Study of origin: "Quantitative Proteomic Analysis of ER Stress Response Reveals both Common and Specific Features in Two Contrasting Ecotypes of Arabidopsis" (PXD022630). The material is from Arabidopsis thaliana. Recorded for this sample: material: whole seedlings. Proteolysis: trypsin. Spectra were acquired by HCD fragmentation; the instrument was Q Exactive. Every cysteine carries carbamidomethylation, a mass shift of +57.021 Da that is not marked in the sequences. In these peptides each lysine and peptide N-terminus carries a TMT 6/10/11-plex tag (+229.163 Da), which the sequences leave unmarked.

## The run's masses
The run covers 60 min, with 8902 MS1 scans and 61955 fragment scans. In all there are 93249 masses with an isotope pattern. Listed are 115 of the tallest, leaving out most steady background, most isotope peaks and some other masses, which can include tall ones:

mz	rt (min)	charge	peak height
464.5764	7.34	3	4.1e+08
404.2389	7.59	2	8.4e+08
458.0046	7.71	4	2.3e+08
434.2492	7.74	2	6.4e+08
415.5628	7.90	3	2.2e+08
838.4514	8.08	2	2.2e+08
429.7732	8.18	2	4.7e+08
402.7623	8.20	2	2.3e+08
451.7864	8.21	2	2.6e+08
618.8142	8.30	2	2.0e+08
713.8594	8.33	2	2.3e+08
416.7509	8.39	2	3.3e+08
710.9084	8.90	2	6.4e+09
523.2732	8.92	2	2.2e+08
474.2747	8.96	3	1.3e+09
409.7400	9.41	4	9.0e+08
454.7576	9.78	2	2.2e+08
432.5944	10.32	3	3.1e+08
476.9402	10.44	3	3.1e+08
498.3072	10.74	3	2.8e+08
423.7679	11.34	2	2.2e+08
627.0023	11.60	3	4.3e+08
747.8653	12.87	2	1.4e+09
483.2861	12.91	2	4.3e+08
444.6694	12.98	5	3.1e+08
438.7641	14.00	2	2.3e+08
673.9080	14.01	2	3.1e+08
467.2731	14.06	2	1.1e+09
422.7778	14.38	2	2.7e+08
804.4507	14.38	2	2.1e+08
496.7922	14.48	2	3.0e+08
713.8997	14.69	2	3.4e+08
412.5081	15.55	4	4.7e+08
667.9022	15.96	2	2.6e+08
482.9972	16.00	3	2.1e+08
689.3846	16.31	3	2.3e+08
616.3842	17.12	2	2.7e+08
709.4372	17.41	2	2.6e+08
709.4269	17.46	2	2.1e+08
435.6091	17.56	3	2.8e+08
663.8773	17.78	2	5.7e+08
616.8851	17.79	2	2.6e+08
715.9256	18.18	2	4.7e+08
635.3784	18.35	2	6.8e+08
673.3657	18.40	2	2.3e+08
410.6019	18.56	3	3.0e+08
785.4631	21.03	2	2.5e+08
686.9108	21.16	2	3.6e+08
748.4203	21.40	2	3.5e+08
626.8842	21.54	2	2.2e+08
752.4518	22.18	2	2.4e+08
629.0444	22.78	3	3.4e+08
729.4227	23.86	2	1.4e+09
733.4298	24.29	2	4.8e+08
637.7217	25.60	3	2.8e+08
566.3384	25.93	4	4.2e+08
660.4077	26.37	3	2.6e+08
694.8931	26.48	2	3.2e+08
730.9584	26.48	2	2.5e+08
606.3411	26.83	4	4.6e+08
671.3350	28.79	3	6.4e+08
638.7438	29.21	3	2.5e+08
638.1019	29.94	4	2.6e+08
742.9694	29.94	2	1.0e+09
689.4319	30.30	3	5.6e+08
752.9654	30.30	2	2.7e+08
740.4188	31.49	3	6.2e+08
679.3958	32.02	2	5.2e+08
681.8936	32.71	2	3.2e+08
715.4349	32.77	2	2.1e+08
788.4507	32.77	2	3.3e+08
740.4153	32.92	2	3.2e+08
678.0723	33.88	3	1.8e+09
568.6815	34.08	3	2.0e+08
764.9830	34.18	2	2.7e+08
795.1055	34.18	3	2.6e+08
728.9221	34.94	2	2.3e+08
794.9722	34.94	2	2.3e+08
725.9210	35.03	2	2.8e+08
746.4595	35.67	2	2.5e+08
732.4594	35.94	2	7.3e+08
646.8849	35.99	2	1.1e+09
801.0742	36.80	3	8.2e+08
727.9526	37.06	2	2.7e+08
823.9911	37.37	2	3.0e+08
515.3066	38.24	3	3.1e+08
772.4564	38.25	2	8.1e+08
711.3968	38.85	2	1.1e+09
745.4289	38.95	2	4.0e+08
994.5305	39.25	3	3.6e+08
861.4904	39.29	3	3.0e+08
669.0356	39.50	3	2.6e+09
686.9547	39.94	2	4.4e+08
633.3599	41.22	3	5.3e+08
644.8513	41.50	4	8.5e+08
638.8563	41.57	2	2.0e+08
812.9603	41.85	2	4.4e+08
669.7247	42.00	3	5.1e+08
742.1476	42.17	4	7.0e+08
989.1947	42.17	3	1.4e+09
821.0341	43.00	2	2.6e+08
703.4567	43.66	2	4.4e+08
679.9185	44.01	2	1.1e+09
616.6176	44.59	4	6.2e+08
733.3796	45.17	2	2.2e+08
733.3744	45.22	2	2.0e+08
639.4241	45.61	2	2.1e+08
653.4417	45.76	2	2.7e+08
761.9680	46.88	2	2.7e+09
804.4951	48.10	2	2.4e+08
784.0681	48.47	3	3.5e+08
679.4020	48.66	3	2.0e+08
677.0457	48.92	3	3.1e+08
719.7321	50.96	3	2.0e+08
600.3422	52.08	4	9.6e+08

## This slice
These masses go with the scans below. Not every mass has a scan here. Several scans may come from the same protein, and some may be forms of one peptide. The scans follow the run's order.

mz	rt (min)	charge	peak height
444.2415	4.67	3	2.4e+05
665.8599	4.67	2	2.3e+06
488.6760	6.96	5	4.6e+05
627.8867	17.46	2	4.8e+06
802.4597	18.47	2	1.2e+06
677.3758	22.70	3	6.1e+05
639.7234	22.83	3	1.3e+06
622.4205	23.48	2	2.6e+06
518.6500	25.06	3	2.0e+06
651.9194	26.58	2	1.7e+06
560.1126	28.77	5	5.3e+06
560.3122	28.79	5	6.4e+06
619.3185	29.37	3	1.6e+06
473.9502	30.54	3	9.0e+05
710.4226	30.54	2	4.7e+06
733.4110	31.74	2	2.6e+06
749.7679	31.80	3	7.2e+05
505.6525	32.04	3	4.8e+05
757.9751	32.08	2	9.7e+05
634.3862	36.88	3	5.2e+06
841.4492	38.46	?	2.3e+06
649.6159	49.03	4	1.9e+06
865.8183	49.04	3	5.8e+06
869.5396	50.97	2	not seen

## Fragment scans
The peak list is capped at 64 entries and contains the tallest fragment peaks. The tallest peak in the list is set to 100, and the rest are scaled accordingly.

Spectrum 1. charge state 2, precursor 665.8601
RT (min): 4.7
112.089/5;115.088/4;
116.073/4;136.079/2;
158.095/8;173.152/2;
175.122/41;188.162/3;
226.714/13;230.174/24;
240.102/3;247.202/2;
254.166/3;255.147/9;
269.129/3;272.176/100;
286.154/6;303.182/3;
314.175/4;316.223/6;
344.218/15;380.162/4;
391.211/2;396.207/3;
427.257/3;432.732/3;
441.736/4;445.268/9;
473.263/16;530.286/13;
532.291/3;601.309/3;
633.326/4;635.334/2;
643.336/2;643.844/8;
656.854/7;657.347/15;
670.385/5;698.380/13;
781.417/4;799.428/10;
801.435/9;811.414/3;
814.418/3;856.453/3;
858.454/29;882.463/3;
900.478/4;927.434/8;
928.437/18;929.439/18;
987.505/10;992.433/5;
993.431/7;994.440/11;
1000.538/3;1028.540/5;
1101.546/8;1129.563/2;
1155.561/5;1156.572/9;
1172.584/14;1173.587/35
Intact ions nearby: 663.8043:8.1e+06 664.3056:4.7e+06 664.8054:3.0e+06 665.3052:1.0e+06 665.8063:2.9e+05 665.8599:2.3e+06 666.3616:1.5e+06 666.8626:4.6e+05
Fragment assignments: 175.12 (y1 +R) | 303.18 (y2 +Q) | 532.29 (y4 +TQ) | 801.44 (y7 +PAT) | 858.45 (y8 +G) | 987.51 (y9 +E) | 344.22 (b1 +N) | 473.26 (b2 +E) | 530.29 (b3 +G) | 698.38 (b5 +PA) | 799.43 (b6 +T) | 900.48 (b7 +T) | 1028.54 (b8 +Q) | 158.10 (y1-NH3) | 286.15 (y2-NH3) | 781.42 (b6-H2O) | 882.46 (b7-H2O) | 316.22 (a1) | 445.27 (a2) | 670.39 (a5) | 1000.54 (a8) | 656.85 (precursor-H2O^2+) | 657.35 (precursor-NH3^2+) | 112.09 (R-NH3 immonium) | 230.17 (whole tag)
Peptide candidates:
1) NEGPATTQQR (very strong)

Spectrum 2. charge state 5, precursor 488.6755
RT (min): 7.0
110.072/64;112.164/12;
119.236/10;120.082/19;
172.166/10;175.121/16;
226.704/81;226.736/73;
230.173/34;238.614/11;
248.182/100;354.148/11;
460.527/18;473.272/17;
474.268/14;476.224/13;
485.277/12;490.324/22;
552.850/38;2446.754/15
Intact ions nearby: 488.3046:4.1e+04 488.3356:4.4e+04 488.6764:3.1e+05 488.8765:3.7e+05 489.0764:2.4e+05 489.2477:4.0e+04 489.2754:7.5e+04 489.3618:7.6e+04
Fragment assignments: no assignments
Peptide candidates: not identified

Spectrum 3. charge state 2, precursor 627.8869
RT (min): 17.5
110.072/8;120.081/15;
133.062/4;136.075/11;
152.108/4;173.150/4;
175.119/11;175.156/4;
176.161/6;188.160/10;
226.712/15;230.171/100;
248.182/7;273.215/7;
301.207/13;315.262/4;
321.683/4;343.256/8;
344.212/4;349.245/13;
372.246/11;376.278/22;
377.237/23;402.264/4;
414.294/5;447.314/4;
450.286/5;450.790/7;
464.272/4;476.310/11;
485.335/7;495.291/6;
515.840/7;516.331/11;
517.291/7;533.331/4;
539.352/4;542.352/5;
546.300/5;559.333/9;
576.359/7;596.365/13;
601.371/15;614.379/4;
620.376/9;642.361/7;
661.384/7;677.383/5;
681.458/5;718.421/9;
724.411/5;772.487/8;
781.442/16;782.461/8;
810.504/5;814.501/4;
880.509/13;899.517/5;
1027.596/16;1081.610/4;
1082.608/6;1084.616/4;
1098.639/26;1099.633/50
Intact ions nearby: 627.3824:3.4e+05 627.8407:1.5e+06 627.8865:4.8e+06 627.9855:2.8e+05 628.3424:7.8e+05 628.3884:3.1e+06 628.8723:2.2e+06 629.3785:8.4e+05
Fragment assignments: no assignments
Peptide candidates: unidentified
Part of the spectrum fits: FVGQGYK, 2+, precursor 628.89. Ions: 376.28 (y1) | 476.31 (b2) | 533.33 (b3) | 596.37 (y3) | 661.38 (b4) | 724.41 (y4) | 781.44 (y5) | 880.51 (y6)

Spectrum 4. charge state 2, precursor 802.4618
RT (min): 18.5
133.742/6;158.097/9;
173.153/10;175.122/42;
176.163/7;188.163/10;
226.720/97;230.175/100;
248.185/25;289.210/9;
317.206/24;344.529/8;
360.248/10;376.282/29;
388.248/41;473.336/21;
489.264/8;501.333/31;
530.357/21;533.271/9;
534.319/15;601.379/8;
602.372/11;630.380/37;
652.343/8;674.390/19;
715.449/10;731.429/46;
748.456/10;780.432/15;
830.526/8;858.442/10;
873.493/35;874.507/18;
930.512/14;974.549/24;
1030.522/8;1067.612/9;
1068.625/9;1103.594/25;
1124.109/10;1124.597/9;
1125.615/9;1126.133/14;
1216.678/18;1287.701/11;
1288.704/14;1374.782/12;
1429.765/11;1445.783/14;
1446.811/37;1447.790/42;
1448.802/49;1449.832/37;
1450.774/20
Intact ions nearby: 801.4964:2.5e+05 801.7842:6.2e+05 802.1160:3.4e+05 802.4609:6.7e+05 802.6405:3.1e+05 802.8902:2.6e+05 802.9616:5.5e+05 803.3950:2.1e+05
Fragment assignments: 175.12 (y1 +R) | 873.49 (y8) | 974.55 (y9 +T) | 1216.68 (y11 +LE) | 1287.70 (y12 +A) | 317.21 (b1 +S) | 388.25 (b2 +A) | 501.33 (b3 +L) | 630.38 (b4 +E) | 731.43 (b5 +T) | 1103.59 (b9) | 158.10 (y1-NH3) | 289.21 (a1) | 360.25 (a2) | 473.34 (a3) | 230.18 (whole tag) | 874.51 (y8 M+1) | 1288.70 (y12 M+1)
Peptide candidates:
1) SALETPTSSVNLR (strong)

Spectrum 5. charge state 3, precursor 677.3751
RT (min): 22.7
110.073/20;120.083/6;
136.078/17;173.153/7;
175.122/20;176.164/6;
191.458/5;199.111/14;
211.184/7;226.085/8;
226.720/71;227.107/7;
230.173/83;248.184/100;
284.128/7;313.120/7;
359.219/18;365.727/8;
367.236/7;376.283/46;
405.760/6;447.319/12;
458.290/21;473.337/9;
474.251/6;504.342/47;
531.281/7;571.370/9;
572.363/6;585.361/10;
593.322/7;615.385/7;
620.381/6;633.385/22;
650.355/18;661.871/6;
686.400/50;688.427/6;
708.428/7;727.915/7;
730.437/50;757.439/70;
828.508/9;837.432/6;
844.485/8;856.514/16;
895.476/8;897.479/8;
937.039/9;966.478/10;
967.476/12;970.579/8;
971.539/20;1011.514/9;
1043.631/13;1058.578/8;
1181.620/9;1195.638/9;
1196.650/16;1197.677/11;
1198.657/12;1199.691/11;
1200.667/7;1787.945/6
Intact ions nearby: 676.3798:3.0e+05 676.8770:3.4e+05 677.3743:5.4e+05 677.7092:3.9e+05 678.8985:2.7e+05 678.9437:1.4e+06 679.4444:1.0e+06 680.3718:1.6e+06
Fragment assignments: 376.28 (y1 +K) | 447.32 (y2 +A) | 504.34 (y3 +G) | 633.39 (y4 +E) | 730.44 (y5 +P) | 365.73 (y5^2+) | 844.49 (y6 +N) | 359.22 (b1 +E) | 458.29 (b2 +V) | 571.37 (b3 +L) | 686.40 (b4 +D) | 757.44 (b5 +A) | 856.51 (b6 +V) | 971.54 (b7 +D) | 1058.58 (b8 +S) | 615.39 (y4-H2O) | 828.51 (a6) | 284.13 (int. PEG) | 230.17 (whole tag) | 572.36 (b3 M+1)
Peptide candidates:
1) EVLDAVDSQNPEGAK (very strong)

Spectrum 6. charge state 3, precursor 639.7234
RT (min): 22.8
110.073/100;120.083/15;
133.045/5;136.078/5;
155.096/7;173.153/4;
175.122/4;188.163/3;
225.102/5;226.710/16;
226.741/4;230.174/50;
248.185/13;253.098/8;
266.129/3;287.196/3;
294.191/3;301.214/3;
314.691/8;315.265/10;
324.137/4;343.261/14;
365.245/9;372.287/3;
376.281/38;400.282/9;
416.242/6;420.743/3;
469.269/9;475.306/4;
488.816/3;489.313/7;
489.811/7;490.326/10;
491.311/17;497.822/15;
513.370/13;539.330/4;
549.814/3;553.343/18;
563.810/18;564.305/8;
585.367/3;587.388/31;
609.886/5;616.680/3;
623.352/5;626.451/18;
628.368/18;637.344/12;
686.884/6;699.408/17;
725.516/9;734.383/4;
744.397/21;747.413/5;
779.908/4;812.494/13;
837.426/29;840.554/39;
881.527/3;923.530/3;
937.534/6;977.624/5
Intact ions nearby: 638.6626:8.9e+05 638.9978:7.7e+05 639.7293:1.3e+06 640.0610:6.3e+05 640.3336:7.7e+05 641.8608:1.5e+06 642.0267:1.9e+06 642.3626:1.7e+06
Fragment assignments: 376.28 (y1 +K) | 491.31 (y2 +D) | 628.37 (y3 +H) | 314.69 (y3^2+) | 699.41 (y4 +A) | 812.49 (y5 +L) | 287.20 (b1 +G) | 400.28 (b2 +L) | 513.37 (b3 +L) | 626.45 (b4 +L) | 725.52 (b5 +V) | 840.55 (b6 +D) | 977.62 (b7 +H) | 489.31 (b7^2+) | 553.34 (b8^2+ +Q) | 609.89 (b9^2+ +L) | 923.53 (y6-NH3) | 637.34 (y9-H2O^2+) | 372.29 (a2) | 225.10 (int. DH-CO) | 253.10 (int. DH) | 266.13 (int. HQ) | 324.14 (int. AHD) | 110.07 (H immonium) | 230.17 (whole tag) | 489.81 (b7^2+ M+1)
Peptide candidates:
1) GLLLVDHQLAHDK (very strong)

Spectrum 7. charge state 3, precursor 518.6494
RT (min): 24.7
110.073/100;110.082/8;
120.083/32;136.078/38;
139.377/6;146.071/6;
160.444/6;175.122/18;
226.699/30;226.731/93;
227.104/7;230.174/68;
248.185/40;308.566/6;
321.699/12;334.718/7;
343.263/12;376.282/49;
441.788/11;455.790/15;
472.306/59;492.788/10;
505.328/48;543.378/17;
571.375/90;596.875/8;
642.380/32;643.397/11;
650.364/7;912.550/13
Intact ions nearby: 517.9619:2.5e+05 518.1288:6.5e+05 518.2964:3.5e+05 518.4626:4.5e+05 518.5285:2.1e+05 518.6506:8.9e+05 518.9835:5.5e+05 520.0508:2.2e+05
Fragment assignments: 376.28 (y1 +K) | 505.33 (y2 +E) | 642.38 (y3 +H) | 321.70 (y3^2+) | 343.26 (b1 +I) | 472.31 (b2 +E) | 571.38 (b3 +V) | 912.55 (b6 +PPF) | 543.38 (a3) | 110.07 (H immonium) | 120.08 (F immonium) | 230.17 (whole tag)
Peptide candidates:
1) IEVPPFHEK (strong)

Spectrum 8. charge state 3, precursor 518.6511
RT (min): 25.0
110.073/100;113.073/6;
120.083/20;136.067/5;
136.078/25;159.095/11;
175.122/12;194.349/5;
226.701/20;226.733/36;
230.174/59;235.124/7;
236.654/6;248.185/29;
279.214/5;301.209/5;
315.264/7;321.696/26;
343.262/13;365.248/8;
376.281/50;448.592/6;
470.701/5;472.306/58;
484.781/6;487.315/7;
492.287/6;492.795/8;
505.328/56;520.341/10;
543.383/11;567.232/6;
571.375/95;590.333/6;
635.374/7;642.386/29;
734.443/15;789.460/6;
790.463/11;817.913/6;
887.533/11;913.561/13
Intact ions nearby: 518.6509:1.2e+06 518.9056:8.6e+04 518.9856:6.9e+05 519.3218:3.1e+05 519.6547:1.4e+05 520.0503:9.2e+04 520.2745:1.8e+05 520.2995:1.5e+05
Same precursor as scan 7 and at about the same time. Shared peaks include scan 7's b1, b2, b3, y1, y2, y3 and y3^2+.
Fragment assignments: 376.28 (y1 +K) | 505.33 (y2 +E) | 642.39 (y3 +H) | 321.70 (y3^2+) | 789.46 (y4 +F) | 492.29 (y6^2+ +PP) | 343.26 (b1 +I) | 472.31 (b2 +E) | 571.38 (b3 +V) | 487.32 (y2-H2O) | 315.26 (a1) | 543.38 (a3) | 110.07 (H immonium) | 120.08 (F immonium) | 230.17 (whole tag)
Peptide candidates:
1) IEVPPFHEK (strong)

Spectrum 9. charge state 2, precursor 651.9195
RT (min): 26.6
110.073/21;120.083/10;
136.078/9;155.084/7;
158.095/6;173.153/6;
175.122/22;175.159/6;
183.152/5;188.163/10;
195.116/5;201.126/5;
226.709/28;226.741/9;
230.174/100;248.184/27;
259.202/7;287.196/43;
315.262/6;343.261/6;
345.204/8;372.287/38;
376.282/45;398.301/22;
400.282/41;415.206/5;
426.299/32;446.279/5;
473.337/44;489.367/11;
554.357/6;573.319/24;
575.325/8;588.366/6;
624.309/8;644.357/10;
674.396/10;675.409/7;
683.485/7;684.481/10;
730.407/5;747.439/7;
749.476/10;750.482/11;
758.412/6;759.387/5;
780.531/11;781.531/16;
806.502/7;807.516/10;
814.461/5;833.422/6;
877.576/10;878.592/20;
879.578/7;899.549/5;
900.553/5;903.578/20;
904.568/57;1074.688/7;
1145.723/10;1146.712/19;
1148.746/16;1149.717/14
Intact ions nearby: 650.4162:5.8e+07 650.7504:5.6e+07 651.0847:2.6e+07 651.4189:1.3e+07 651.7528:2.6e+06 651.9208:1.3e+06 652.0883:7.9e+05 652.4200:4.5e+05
Fragment assignments: 376.28 (y1 +K) | 489.37 (y2 +I) | 806.50 (y5 +GPY) | 287.20 (b1 +G) | 400.28 (b2 +L) | 554.36 (b4 +PG) | 259.20 (a1) | 372.29 (a2) | 415.21 (int. PGPY) | 136.08 (Y immonium) | 230.17 (whole tag)
Peptide candidates:
1) GLPGPYIK (strong)

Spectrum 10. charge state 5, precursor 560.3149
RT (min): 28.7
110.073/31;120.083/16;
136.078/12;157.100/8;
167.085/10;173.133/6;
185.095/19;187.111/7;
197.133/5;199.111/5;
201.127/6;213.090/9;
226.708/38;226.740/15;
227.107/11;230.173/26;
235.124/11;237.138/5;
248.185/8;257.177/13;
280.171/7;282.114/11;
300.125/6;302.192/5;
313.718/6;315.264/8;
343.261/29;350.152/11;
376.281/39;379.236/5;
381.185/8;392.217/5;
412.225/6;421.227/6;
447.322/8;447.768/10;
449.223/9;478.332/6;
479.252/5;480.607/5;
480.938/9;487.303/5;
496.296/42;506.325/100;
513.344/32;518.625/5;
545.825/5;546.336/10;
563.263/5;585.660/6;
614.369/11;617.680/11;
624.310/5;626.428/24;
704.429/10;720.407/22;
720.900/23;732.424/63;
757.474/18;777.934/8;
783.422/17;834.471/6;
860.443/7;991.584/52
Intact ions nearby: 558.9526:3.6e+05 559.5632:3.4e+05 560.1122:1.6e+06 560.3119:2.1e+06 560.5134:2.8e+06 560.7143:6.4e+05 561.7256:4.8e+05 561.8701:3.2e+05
Fragment assignments: 376.28 (y1 +K) | 513.34 (y2 +H) | 257.18 (y2^2+) | 626.43 (y3 +L) | 313.72 (y3^2+) | 757.47 (y4 +M) | 379.24 (y4^2+) | 447.77 (y5^2+ +H) | 991.58 (y6 +P) | 496.30 (y6^2+) | 545.83 (y7^2+ +V) | 614.37 (y8^2+ +H) | 720.41 (y10^2+ +PD) | 480.61 (y10^3+) | 518.63 (y11^3+ +N) | 617.68 (y14^3+ +PSL) | 343.26 (b1 +L) | 506.33 (b2 +Y) | 732.42 (b4 +PE) | 315.26 (a1) | 478.33 (a2) | 704.43 (a4) | 157.10 (int. PS-CO) | 167.09 (int. PS-H2O) | 173.13 (int. SL-CO) | 185.10 (int. PS) | 197.13 (int. VP) | 199.11 (int. PE-CO) | 201.13 (int. SL) | 213.09 (int. DP) | 227.11 (int. PE) | 235.12 (int. PH) | 237.14 (int. HV) | 282.11 (int. DPS-H2O) | 300.13 (int. DPS) | 350.15 (int. PDH) | 412.23 (int. PSLN) | 449.22 (int. PDHV) | 479.25 (int. PHML) | 624.31 (int. PSLNPD) | 110.07 (H immonium) | 136.08 (Y immonium) | 230.17 (whole tag) | 480.94 (y10^3+ M+1) | 546.34 (y7^2+ M+1) | 720.90 (y10^2+ M+1)
Peptide candidates:
1) LYPEVDPSLNPDHVPHMLHK isolated at M+1 (moderate)
2) LYPEVDPSLN[Deamidated]PDHVPHMLHK (very weak)
The extra dalton could be deamidation or an isotope peak.

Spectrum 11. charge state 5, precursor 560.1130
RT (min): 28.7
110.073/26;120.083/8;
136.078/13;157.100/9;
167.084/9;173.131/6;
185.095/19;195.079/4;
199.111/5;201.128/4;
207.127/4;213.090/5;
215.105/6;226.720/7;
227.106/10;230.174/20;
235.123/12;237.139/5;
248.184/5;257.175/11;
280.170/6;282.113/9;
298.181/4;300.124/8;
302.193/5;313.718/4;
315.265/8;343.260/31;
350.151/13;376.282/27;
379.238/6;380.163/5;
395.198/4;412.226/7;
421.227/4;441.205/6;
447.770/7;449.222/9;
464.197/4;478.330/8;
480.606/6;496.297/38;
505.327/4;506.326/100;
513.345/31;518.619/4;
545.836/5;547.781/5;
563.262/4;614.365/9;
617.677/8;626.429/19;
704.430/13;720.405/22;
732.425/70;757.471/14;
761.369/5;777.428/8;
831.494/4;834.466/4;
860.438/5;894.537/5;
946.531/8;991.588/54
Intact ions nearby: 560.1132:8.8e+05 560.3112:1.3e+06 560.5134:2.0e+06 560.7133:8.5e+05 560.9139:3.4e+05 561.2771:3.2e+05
Fragment assignments: 376.28 (y1 +K) | 513.35 (y2 +H) | 257.18 (y2^2+) | 626.43 (y3 +L) | 313.72 (y3^2+) | 757.47 (y4 +M) | 379.24 (y4^2+) | 894.54 (y5 +H) | 447.77 (y5^2+) | 991.59 (y6 +P) | 496.30 (y6^2+) | 545.84 (y7^2+ +V) | 614.37 (y8^2+ +H) | 720.41 (y10^2+ +PD) | 480.61 (y10^3+) | 777.43 (y11^2+ +N) | 518.62 (y11^3+) | 617.68 (y14^3+ +PSL) | 343.26 (b1 +L) | 506.33 (b2 +Y) | 732.43 (b4 +PE) | 831.49 (b5 +V) | 946.53 (b6 +D) | 315.27 (a1) | 478.33 (a2) | 704.43 (a4) | 157.10 (int. PS-CO) | 167.08 (int. PS-H2O) | 173.13 (int. SL-CO) | 185.10 (int. PS) | 199.11 (int. PE-CO) | 201.13 (int. SL) | 207.13 (int. PH-CO) | 213.09 (int. DP) | 215.11 (int. VD) | 227.11 (int. PE) | 235.12 (int. PH) | 237.14 (int. HV) | 280.17 (int. PSL-H2O) | 282.11 (int. DPS-H2O) | 298.18 (int. PSL) | 300.12 (int. DPS) | 350.15 (int. PDH) | 412.23 (int. PSLN) | 441.21 (int. PEVD) | 449.22 (int. PDHV) | 464.20 (int. NPDH) | 110.07 (H immonium) | 136.08 (Y immonium) | 230.17 (whole tag)
Peptide candidates:
1) LYPEVDPSLNPDHVPHMLHK (very strong)

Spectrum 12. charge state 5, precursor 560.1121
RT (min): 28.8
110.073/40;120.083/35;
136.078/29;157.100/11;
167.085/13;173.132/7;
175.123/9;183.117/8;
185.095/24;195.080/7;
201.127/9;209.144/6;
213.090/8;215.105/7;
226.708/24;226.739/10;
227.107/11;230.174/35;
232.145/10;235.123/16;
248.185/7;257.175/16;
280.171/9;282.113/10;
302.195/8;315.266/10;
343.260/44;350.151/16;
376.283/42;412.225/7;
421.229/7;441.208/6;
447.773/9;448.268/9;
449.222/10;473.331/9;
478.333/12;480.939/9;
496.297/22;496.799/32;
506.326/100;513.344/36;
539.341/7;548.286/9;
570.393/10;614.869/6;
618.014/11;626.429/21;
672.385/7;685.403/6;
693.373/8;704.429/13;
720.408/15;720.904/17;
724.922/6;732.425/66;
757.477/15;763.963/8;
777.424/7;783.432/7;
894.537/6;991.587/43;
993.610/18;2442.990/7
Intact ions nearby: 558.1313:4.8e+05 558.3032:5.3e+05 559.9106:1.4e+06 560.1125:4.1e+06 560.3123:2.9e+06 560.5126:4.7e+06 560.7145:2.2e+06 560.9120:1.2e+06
The same precursor as scan 11 and at about the same time. Shared peaks include scan 11's y3, y4, y5, y5^2+, y6, y6^2+, y10^2+ and y11^2+.
Fragment assignments: 376.28 (y1 +K) | 513.34 (y2 +H) | 257.18 (y2^2+) | 626.43 (y3 +L) | 757.48 (y4 +M) | 894.54 (y5 +H) | 447.77 (y5^2+) | 991.59 (y6 +P) | 496.30 (y6^2+) | 720.41 (y10^2+) | 777.42 (y11^2+ +N) | 343.26 (b1 +L) | 506.33 (b2 +Y) | 732.43 (b4 +PE) | 315.27 (a1) | 478.33 (a2) | 704.43 (a4) | 157.10 (int. PS-CO) | 167.09 (int. PS-H2O) | 173.13 (int. SL-CO) | 183.12 (int. SL-H2O) | 185.10 (int. PS) | 201.13 (int. SL) | 213.09 (int. DP) | 215.11 (int. VD) | 227.11 (int. PE) | 235.12 (int. PH) | 350.15 (int. PDH) | 412.23 (int. PSLN) | 441.21 (int. PEVD) | 449.22 (int. PDHV) | 110.07 (H immonium) | 136.08 (Y immonium) | 230.17 (whole tag) | 448.27 (y5^2+ M+1) | 720.90 (y10^2+ M+1)
Peptide candidates:
1) LYPEVDPSLNPDHVPHMLHK (very strong)

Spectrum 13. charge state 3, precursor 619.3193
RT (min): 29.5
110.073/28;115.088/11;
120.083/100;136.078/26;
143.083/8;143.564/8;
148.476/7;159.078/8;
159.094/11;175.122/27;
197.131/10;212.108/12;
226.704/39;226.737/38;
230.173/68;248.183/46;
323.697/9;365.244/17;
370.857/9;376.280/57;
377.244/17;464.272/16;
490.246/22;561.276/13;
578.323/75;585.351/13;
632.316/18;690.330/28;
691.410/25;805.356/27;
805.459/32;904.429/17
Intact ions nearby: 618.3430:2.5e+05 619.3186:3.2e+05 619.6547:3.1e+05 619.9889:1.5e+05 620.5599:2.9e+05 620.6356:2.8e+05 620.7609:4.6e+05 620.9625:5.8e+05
Fragment assignments: 175.12 (y1 +R) | 490.25 (y4 +NSN) | 690.33 (y6 +AE) | 805.36 (y7 +D) | 904.43 (y8 +V) | 377.24 (b1 +F) | 578.32 (b3 +SN) | 691.41 (b4 +L) | 805.46 (b5 +N) | 120.08 (F immonium) | 230.17 (whole tag)
Peptide candidates:
1) FSNLNFVDAENSNR (very strong)

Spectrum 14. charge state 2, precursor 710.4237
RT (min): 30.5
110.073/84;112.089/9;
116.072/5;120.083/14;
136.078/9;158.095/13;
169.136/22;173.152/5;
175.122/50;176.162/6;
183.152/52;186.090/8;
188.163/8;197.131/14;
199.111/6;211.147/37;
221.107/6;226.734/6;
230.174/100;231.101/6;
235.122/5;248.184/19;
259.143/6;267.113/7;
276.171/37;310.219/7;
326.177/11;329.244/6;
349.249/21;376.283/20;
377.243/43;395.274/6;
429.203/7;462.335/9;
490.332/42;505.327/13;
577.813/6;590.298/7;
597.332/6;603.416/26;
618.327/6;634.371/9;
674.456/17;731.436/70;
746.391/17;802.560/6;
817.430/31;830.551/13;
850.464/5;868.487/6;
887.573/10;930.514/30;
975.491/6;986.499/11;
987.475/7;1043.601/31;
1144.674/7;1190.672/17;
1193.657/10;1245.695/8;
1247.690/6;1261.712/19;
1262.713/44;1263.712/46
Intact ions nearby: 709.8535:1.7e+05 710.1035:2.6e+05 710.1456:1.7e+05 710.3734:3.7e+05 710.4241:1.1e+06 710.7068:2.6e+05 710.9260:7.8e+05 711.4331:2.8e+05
Fragment assignments: 175.12 (y1 +R) | 276.17 (y2 +T) | 590.30 (y5 +GQE) | 746.39 (y7 +GV) | 817.43 (y8 +A) | 930.51 (y9 +I) | 1043.60 (y10 +L) | 377.24 (b1 +F) | 490.33 (b2 +L) | 603.42 (b3 +I) | 674.46 (b4 +A) | 830.55 (b6 +GV) | 887.57 (b7 +G) | 1144.67 (b9 +QE) | 158.10 (y1-NH3) | 259.14 (y2-NH3) | 349.25 (a1) | 462.34 (a2) | 802.56 (a6) | 186.09 (int. GQ) | 231.10 (int. ET) | 112.09 (R-NH3 immonium) | 120.08 (F immonium) | 230.17 (whole tag)
Peptide candidates:
1) FLIAGVGQETR (very strong)

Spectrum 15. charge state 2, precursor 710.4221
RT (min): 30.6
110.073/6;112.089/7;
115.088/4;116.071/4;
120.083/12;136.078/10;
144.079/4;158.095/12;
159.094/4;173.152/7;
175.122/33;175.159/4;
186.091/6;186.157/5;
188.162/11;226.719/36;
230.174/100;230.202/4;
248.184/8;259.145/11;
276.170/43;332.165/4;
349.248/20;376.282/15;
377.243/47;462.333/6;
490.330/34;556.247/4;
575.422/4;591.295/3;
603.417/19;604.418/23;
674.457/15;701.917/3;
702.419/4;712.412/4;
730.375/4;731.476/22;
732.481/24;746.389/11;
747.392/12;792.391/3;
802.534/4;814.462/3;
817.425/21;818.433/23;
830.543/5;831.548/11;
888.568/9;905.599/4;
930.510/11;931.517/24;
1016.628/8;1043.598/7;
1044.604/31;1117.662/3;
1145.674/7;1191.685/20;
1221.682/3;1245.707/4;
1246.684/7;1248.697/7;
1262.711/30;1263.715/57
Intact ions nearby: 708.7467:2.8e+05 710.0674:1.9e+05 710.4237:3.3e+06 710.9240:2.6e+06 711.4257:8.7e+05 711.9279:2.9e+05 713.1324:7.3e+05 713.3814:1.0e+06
The same precursor as scan 14 and at about the same time. Shared peaks include scan 14's b4, b6, y1, y2, y7, y8, y9 and y10.
Fragment assignments: 175.12 (y1 +R) | 276.17 (y2 +T) | 746.39 (y7) | 817.43 (y8 +A) | 930.51 (y9 +I) | 1043.60 (y10 +L) | 377.24 (b1 +F) | 490.33 (b2 +L) | 603.42 (b3 +I) | 674.46 (b4 +A) | 731.48 (b5 +G) | 830.54 (b6 +V) | 1245.71 (b10) | 158.10 (y1-NH3) | 259.15 (y2-NH3) | 349.25 (a1) | 462.33 (a2) | 575.42 (a3) | 701.92 (precursor-NH3^2+) | 112.09 (R-NH3 immonium) | 120.08 (F immonium) | 230.17 (whole tag) | 702.42 (precursor-NH3^2+ M+1)
Peptide candidates:
1) FLIAGVGQETR (very strong)

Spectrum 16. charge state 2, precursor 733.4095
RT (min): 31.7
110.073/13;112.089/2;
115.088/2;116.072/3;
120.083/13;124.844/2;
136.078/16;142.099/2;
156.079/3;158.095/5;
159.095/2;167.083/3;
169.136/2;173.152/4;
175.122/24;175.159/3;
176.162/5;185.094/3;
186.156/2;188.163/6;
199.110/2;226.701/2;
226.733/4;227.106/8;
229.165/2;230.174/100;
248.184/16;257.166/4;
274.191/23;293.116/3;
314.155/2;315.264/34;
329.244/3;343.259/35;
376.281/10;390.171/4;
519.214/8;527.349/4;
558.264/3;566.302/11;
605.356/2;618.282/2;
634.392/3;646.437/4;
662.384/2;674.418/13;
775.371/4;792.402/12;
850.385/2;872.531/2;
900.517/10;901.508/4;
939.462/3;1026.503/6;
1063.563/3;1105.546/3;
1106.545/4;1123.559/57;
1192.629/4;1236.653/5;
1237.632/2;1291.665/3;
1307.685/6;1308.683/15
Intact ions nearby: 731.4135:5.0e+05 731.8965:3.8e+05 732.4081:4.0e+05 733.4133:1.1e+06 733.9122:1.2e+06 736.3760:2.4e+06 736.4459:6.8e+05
Fragment assignments: 175.12 (y1 +R) | 274.19 (y2 +V) | 566.30 (y4 +YE) | 792.40 (y6 +PE) | 939.46 (y7 +F) | 1026.50 (y8 +S) | 1123.56 (y9 +P) | 343.26 (b1 +L) | 527.35 (b3 +PS) | 674.42 (b4 +F) | 900.52 (b6 +PE) | 1192.63 (b8 +YE) | 158.10 (y1-NH3) | 257.17 (y2-NH3) | 775.37 (y6-NH3) | 1105.55 (y9-H2O) | 315.26 (a1) | 872.53 (a6) | 167.08 (int. PS-H2O) | 185.09 (int. PS) | 199.11 (int. PE-CO) | 227.11 (int. PE) | 293.12 (int. EY) | 390.17 (int. PEY) | 519.21 (int. PEYE) | 558.26 (int. PSFPE) | 618.28 (int. PEYEV) | 112.09 (R-NH3 immonium) | 120.08 (F immonium) | 136.08 (Y immonium) | 230.17 (whole tag) | 901.51 (b6 M+1)
Peptide candidates:
1) LPSFPEYEVR (very strong)

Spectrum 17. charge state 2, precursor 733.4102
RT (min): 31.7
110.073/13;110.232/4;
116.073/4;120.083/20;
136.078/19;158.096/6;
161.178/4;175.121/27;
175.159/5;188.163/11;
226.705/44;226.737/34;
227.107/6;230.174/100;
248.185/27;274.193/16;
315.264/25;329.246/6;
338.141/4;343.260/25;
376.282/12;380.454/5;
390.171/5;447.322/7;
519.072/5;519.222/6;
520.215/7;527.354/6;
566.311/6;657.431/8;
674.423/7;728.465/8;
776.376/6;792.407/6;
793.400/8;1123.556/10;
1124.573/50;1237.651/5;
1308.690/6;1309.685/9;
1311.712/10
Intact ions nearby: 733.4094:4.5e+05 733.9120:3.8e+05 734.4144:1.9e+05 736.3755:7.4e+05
Same precursor as scan 16 and at about the same time. Shared peaks include that scan's b1, b3, b4, y1, y2, y4, y6 and y9.
Fragment assignments: 175.12 (y1 +R) | 274.19 (y2 +V) | 566.31 (y4 +YE) | 792.41 (y6 +PE) | 1123.56 (y9 +PSF) | 343.26 (b1 +L) | 527.35 (b3 +PS) | 674.42 (b4 +F) | 158.10 (y1-NH3) | 315.26 (a1) | 390.17 (int. PEY) | 519.22 (int. PEYE) | 120.08 (F immonium) | 136.08 (Y immonium) | 230.17 (whole tag)
Peptide candidates:
1) LPSFPEYEVR (very strong)

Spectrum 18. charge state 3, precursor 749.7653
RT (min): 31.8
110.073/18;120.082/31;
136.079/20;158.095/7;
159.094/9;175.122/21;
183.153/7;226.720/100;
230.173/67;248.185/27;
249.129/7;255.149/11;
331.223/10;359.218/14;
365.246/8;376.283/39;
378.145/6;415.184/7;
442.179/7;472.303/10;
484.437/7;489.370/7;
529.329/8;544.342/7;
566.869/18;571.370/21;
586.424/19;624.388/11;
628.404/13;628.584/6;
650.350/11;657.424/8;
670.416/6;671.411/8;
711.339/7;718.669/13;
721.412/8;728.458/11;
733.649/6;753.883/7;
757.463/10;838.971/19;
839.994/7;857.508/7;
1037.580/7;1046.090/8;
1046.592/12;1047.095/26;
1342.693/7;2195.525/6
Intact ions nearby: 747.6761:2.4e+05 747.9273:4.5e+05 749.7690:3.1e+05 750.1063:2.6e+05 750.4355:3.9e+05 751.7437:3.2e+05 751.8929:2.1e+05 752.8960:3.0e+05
Fragment assignments: 376.28 (y1 +K) | 489.37 (y2 +I) | 586.42 (y3 +P) | 566.87 (y7^2+) | 624.39 (y8^2+ +D) | 838.97 (y11^2+ +WQD) | 359.22 (b1 +E) | 472.30 (b2 +I) | 571.37 (b3 +V) | 757.46 (b4 +W) | 331.22 (a1) | 136.08 (Y immonium) | 159.09 (W immonium) | 230.17 (whole tag)
Peptide candidates:
1) EIVWQDDNYIRPIK (very strong)

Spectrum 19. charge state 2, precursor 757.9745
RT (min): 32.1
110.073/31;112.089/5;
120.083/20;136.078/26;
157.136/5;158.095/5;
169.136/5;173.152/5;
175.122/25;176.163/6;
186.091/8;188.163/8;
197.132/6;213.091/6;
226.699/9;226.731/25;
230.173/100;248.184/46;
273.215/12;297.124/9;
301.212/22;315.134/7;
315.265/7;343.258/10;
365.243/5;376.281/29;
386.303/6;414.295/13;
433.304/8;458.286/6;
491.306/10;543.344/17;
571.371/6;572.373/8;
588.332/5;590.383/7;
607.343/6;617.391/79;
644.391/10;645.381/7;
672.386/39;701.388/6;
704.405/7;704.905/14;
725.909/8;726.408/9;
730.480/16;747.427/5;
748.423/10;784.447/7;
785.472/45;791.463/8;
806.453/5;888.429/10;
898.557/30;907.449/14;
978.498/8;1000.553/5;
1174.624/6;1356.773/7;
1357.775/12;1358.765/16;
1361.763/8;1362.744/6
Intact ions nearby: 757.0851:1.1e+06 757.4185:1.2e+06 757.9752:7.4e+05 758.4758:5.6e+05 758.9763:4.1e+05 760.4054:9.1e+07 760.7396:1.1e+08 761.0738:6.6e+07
Fragment assignments: 376.28 (y1 +K) | 433.30 (y2 +G) | 617.39 (y4 +PS) | 730.48 (y5 +I) | 301.21 (b1 +A) | 414.30 (b2 +I) | 543.34 (b3 +E) | 672.39 (b4 +E) | 785.47 (b5 +L) | 898.56 (b6 +I) | 273.22 (a1) | 386.30 (a2) | 644.39 (a4) | 230.17 (whole tag)
Peptide candidates:
1) AIEELIPSGK (very strong)

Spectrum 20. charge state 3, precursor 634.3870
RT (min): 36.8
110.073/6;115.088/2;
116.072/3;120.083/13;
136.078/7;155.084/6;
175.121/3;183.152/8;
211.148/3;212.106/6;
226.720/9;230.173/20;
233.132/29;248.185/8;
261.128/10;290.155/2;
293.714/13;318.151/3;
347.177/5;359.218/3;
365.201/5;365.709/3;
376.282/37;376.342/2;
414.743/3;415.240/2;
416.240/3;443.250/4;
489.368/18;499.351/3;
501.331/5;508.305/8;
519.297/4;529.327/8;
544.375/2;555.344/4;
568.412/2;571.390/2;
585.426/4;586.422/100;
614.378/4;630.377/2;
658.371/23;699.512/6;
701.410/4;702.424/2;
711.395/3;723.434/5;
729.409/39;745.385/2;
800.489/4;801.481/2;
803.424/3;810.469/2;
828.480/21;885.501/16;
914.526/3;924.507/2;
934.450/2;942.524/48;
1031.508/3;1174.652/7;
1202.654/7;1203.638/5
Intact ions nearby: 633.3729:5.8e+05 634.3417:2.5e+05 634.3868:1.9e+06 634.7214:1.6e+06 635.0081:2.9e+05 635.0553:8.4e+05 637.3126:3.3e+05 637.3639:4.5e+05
Fragment assignments: 376.28 (y1 +K) | 489.37 (y2 +L) | 586.42 (y3 +P) | 293.71 (y3^2+) | 699.51 (y4 +I) | 359.22 (b1 +E) | 416.24 (b2 +G) | 529.33 (b3 +I) | 658.37 (b4 +E) | 729.41 (b5 +A) | 828.48 (b6 +V) | 885.50 (b7 +G) | 942.52 (b8 +G) | 1202.65 (b10 +PY) | 568.41 (y3-H2O) | 711.40 (b5-H2O) | 810.47 (b6-H2O) | 924.51 (b8-H2O) | 501.33 (a3) | 630.38 (a4) | 701.41 (a5) | 800.49 (a6) | 914.53 (a8) | 1174.65 (a10) | 155.08 (int. GP) | 183.15 (int. IP-CO) | 211.15 (int. IP) | 212.11 (int. GGP) | 233.13 (int. PY-CO) | 261.13 (int. PY) | 318.15 (int. GPY) | 136.08 (Y immonium) | 230.17 (whole tag) | 702.42 (a5 M+1) | 801.48 (a6 M+1) | 1203.64 (b10 M+1)
Peptide candidates:
1) EGIEAVGGPYIPLK (very strong)

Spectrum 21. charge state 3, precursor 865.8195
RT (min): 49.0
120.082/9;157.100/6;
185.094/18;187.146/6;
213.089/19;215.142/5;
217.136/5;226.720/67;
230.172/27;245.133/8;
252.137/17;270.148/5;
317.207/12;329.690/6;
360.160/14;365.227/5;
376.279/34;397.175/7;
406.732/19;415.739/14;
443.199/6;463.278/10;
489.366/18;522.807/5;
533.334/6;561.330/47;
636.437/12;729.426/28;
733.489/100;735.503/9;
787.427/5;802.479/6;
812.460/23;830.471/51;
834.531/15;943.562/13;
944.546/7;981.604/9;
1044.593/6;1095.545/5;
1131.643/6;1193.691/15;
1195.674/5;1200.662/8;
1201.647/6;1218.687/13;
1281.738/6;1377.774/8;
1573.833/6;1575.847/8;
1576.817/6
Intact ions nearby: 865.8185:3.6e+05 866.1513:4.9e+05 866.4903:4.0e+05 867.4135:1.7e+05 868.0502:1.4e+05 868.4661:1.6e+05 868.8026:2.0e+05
Fragment assignments: 376.28 (y1 +K) | 489.37 (y2 +L) | 636.44 (y3 +F) | 733.49 (y4 +P) | 834.53 (y5 +T) | 981.60 (y6 +F) | 1193.69 (y8 +PD) | 1377.77 (y10 +PS) | 317.21 (b1 +S) | 561.33 (b3 +PF) | 729.43 (b5 +PA) | 830.47 (b6 +T) | 943.56 (b7 +I) | 1044.59 (b8 +T) | 1131.64 (b9 +S) | 1218.69 (b10 +S) | 812.46 (b6-H2O) | 1200.66 (b10-H2O) | 533.33 (a3) | 802.48 (a6) | 157.10 (int. SP-CO) | 185.09 (int. SP) | 187.15 (int. TI-CO) | 213.09 (int. PD) | 215.14 (int. TI) | 217.14 (int. PF-CO) | 245.13 (int. PF) | 252.14 (int. PAT-H2O) | 270.15 (int. PAT) | 360.16 (int. PDF) | 397.18 (int. PSPD) | 120.08 (F immonium) | 230.17 (whole tag) | 1201.65 (b10-H2O M+1)
Peptide candidates:
1) SPFPATITSSPSPDFTPFLK (very strong)

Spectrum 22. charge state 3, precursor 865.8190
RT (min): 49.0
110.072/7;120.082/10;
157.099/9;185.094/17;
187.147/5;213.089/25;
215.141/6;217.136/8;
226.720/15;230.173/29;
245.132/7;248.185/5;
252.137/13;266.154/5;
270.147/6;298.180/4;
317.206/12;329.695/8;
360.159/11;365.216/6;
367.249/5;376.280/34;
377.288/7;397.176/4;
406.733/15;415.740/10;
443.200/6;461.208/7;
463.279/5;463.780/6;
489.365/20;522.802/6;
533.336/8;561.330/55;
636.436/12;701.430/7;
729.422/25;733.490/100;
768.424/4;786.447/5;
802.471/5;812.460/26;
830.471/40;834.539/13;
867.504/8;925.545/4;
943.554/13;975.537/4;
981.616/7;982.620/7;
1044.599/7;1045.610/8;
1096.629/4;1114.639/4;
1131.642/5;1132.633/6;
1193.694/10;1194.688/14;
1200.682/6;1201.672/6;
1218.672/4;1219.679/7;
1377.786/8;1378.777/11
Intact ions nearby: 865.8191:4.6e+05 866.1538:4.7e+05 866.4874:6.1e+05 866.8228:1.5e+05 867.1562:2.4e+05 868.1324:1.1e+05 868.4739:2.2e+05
The same precursor as scan 21 and at about the same time. Shared peaks include scan 21's y1, y2, y3, y4, y5, y6, y8 and y10.
Fragment assignments: 376.28 (y1 +K) | 489.37 (y2 +L) | 636.44 (y3 +F) | 733.49 (y4 +P) | 367.25 (y4^2+) | 834.54 (y5 +T) | 981.62 (y6 +F) | 1096.63 (y7 +D) | 1193.69 (y8 +P) | 1377.79 (y10 +PS) | 317.21 (b1 +S) | 561.33 (b3 +PF) | 729.42 (b5 +PA) | 830.47 (b6 +T) | 943.55 (b7 +I) | 1044.60 (b8 +T) | 1131.64 (b9 +S) | 1218.67 (b10 +S) | 812.46 (b6-H2O) | 925.55 (b7-H2O) | 533.34 (a3) | 701.43 (a5) | 802.47 (a6) | 157.10 (int. SP-CO) | 185.09 (int. SP) | 187.15 (int. TI-CO) | 213.09 (int. PD) | 215.14 (int. TI) | 217.14 (int. PF-CO) | 245.13 (int. PF) | 252.14 (int. PAT-H2O) | 270.15 (int. PAT) | 360.16 (int. PDF) | 397.18 (int. PSPD) | 461.21 (int. PDFT) | 120.08 (F immonium) | 230.17 (whole tag) | 377.29 (y1 M+1) | 982.62 (y6 M+1) | 1045.61 (b8 M+1) | 1132.63 (b9 M+1) | 1194.69 (y8 M+1) | 1378.78 (y10 M+1)
Peptide candidates:
1) SPFPATITSSPSPDFTPFLK (very strong)

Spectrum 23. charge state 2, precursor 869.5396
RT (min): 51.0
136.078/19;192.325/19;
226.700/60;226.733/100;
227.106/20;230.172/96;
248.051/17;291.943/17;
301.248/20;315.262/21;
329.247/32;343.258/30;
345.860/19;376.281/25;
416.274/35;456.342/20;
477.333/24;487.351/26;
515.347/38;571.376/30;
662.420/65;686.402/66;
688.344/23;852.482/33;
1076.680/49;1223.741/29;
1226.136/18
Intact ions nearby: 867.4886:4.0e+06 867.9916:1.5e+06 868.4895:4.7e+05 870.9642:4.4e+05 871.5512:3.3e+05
Fragment assignments: 376.28 (y1 +K) | 477.33 (y2 +T) | 1076.68 (y7) | 1223.74 (y8 +F) | 329.25 (b1 +V) | 416.27 (b2 +S) | 515.35 (b3 +V) | 662.42 (b4 +F) | 301.25 (a1) | 487.35 (a3) | 230.17 (whole tag)
Peptide candidates:
1) VSVFPEIIFTK (very strong)

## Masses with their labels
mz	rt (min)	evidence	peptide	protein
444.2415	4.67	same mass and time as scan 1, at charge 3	NEGPATTQQR	TOL5
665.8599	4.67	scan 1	NEGPATTQQR	TOL5
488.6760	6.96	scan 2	no label	-
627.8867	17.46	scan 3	no label	-
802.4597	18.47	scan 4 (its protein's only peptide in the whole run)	SALETPTSSVNLR	CYP71B5 (rests on one peptide)
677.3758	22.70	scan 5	EVLDAVDSQNPEGAK	TOL5
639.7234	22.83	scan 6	GLLLVDHQLAHDK	PER42
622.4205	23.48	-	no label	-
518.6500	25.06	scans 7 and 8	IEVPPFHEK	Uncharacterized protein AT4g09520 (Q9M0P1)
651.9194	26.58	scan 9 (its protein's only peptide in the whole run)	GLPGPYIK	At4g13720 (rests on one peptide)
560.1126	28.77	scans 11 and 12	LYPEVDPSLNPDHVPHMLHK	PER42
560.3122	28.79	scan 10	LYPEVDPSLNPDHVPHMLHK isolated at M+1 (uncertain)	PER42
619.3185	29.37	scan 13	FSNLNFVDAENSNR	GATA zinc finger protein (A0A5S9XKC1)
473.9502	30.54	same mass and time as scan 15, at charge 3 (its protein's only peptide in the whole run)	FLIAGVGQETR	YAO (rests on one peptide)
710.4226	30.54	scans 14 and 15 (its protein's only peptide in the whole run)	FLIAGVGQETR	YAO (rests on one peptide)
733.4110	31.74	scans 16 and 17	LPSFPEYEVR	Uncharacterized protein AT4g09520 (Q9M0P1)
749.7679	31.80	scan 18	EIVWQDDNYIRPIK	MRL7L
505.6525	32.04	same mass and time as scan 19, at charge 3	AIEELIPSGK	GATA zinc finger protein (A0A5S9XKC1)
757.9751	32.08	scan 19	AIEELIPSGK	GATA zinc finger protein (A0A5S9XKC1)
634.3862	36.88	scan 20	EGIEAVGGPYIPLK	PER42
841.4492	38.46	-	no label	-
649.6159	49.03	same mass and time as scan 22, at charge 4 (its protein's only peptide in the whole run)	SPFPATITSSPSPDFTPFLK	N-acetyltransferase domain-containing protein (A0A178VXI7) (rests on one peptide)
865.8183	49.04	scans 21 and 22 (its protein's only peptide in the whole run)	SPFPATITSSPSPDFTPFLK	N-acetyltransferase domain-containing protein (A0A178VXI7) (rests on one peptide)
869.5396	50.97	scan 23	VSVFPEIIFTK	MRL7L

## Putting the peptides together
- Scans 1 and 5: 2 peptides of TOM1-like protein 5 (TOL5, Q9FFQ0). These scans cover residues 167-176 and 199-213 of its 447 residues.
- Scans 6, 10, 11, 12 and 20: 3 peptides of Peroxidase 42 (PER42, Q9SB81). These scans cover residues 135-148, 211-230 and 267-279 of its 330 residues.
- Scans 7, 8, 16 and 17: 2 peptides of Uncharacterized protein AT4g09520 (At4g09520, Q9M0P1). These scans cover residues 146-155 and 255-263 of its 507 residues.
- Scans 13 and 19: 2 peptides of GATA zinc finger protein (At3g52610, A0A5S9XKC1). These scans cover residues 203-212 and 234-247 of its 475 residues.
- Scans 18 and 23: 2 peptides of Thioredoxin-like fold domain-containing protein MRL7L, chloroplastic (MRL7L, Q9SKB6). These scans cover residues 202-215 and 288-298 of its 350 residues.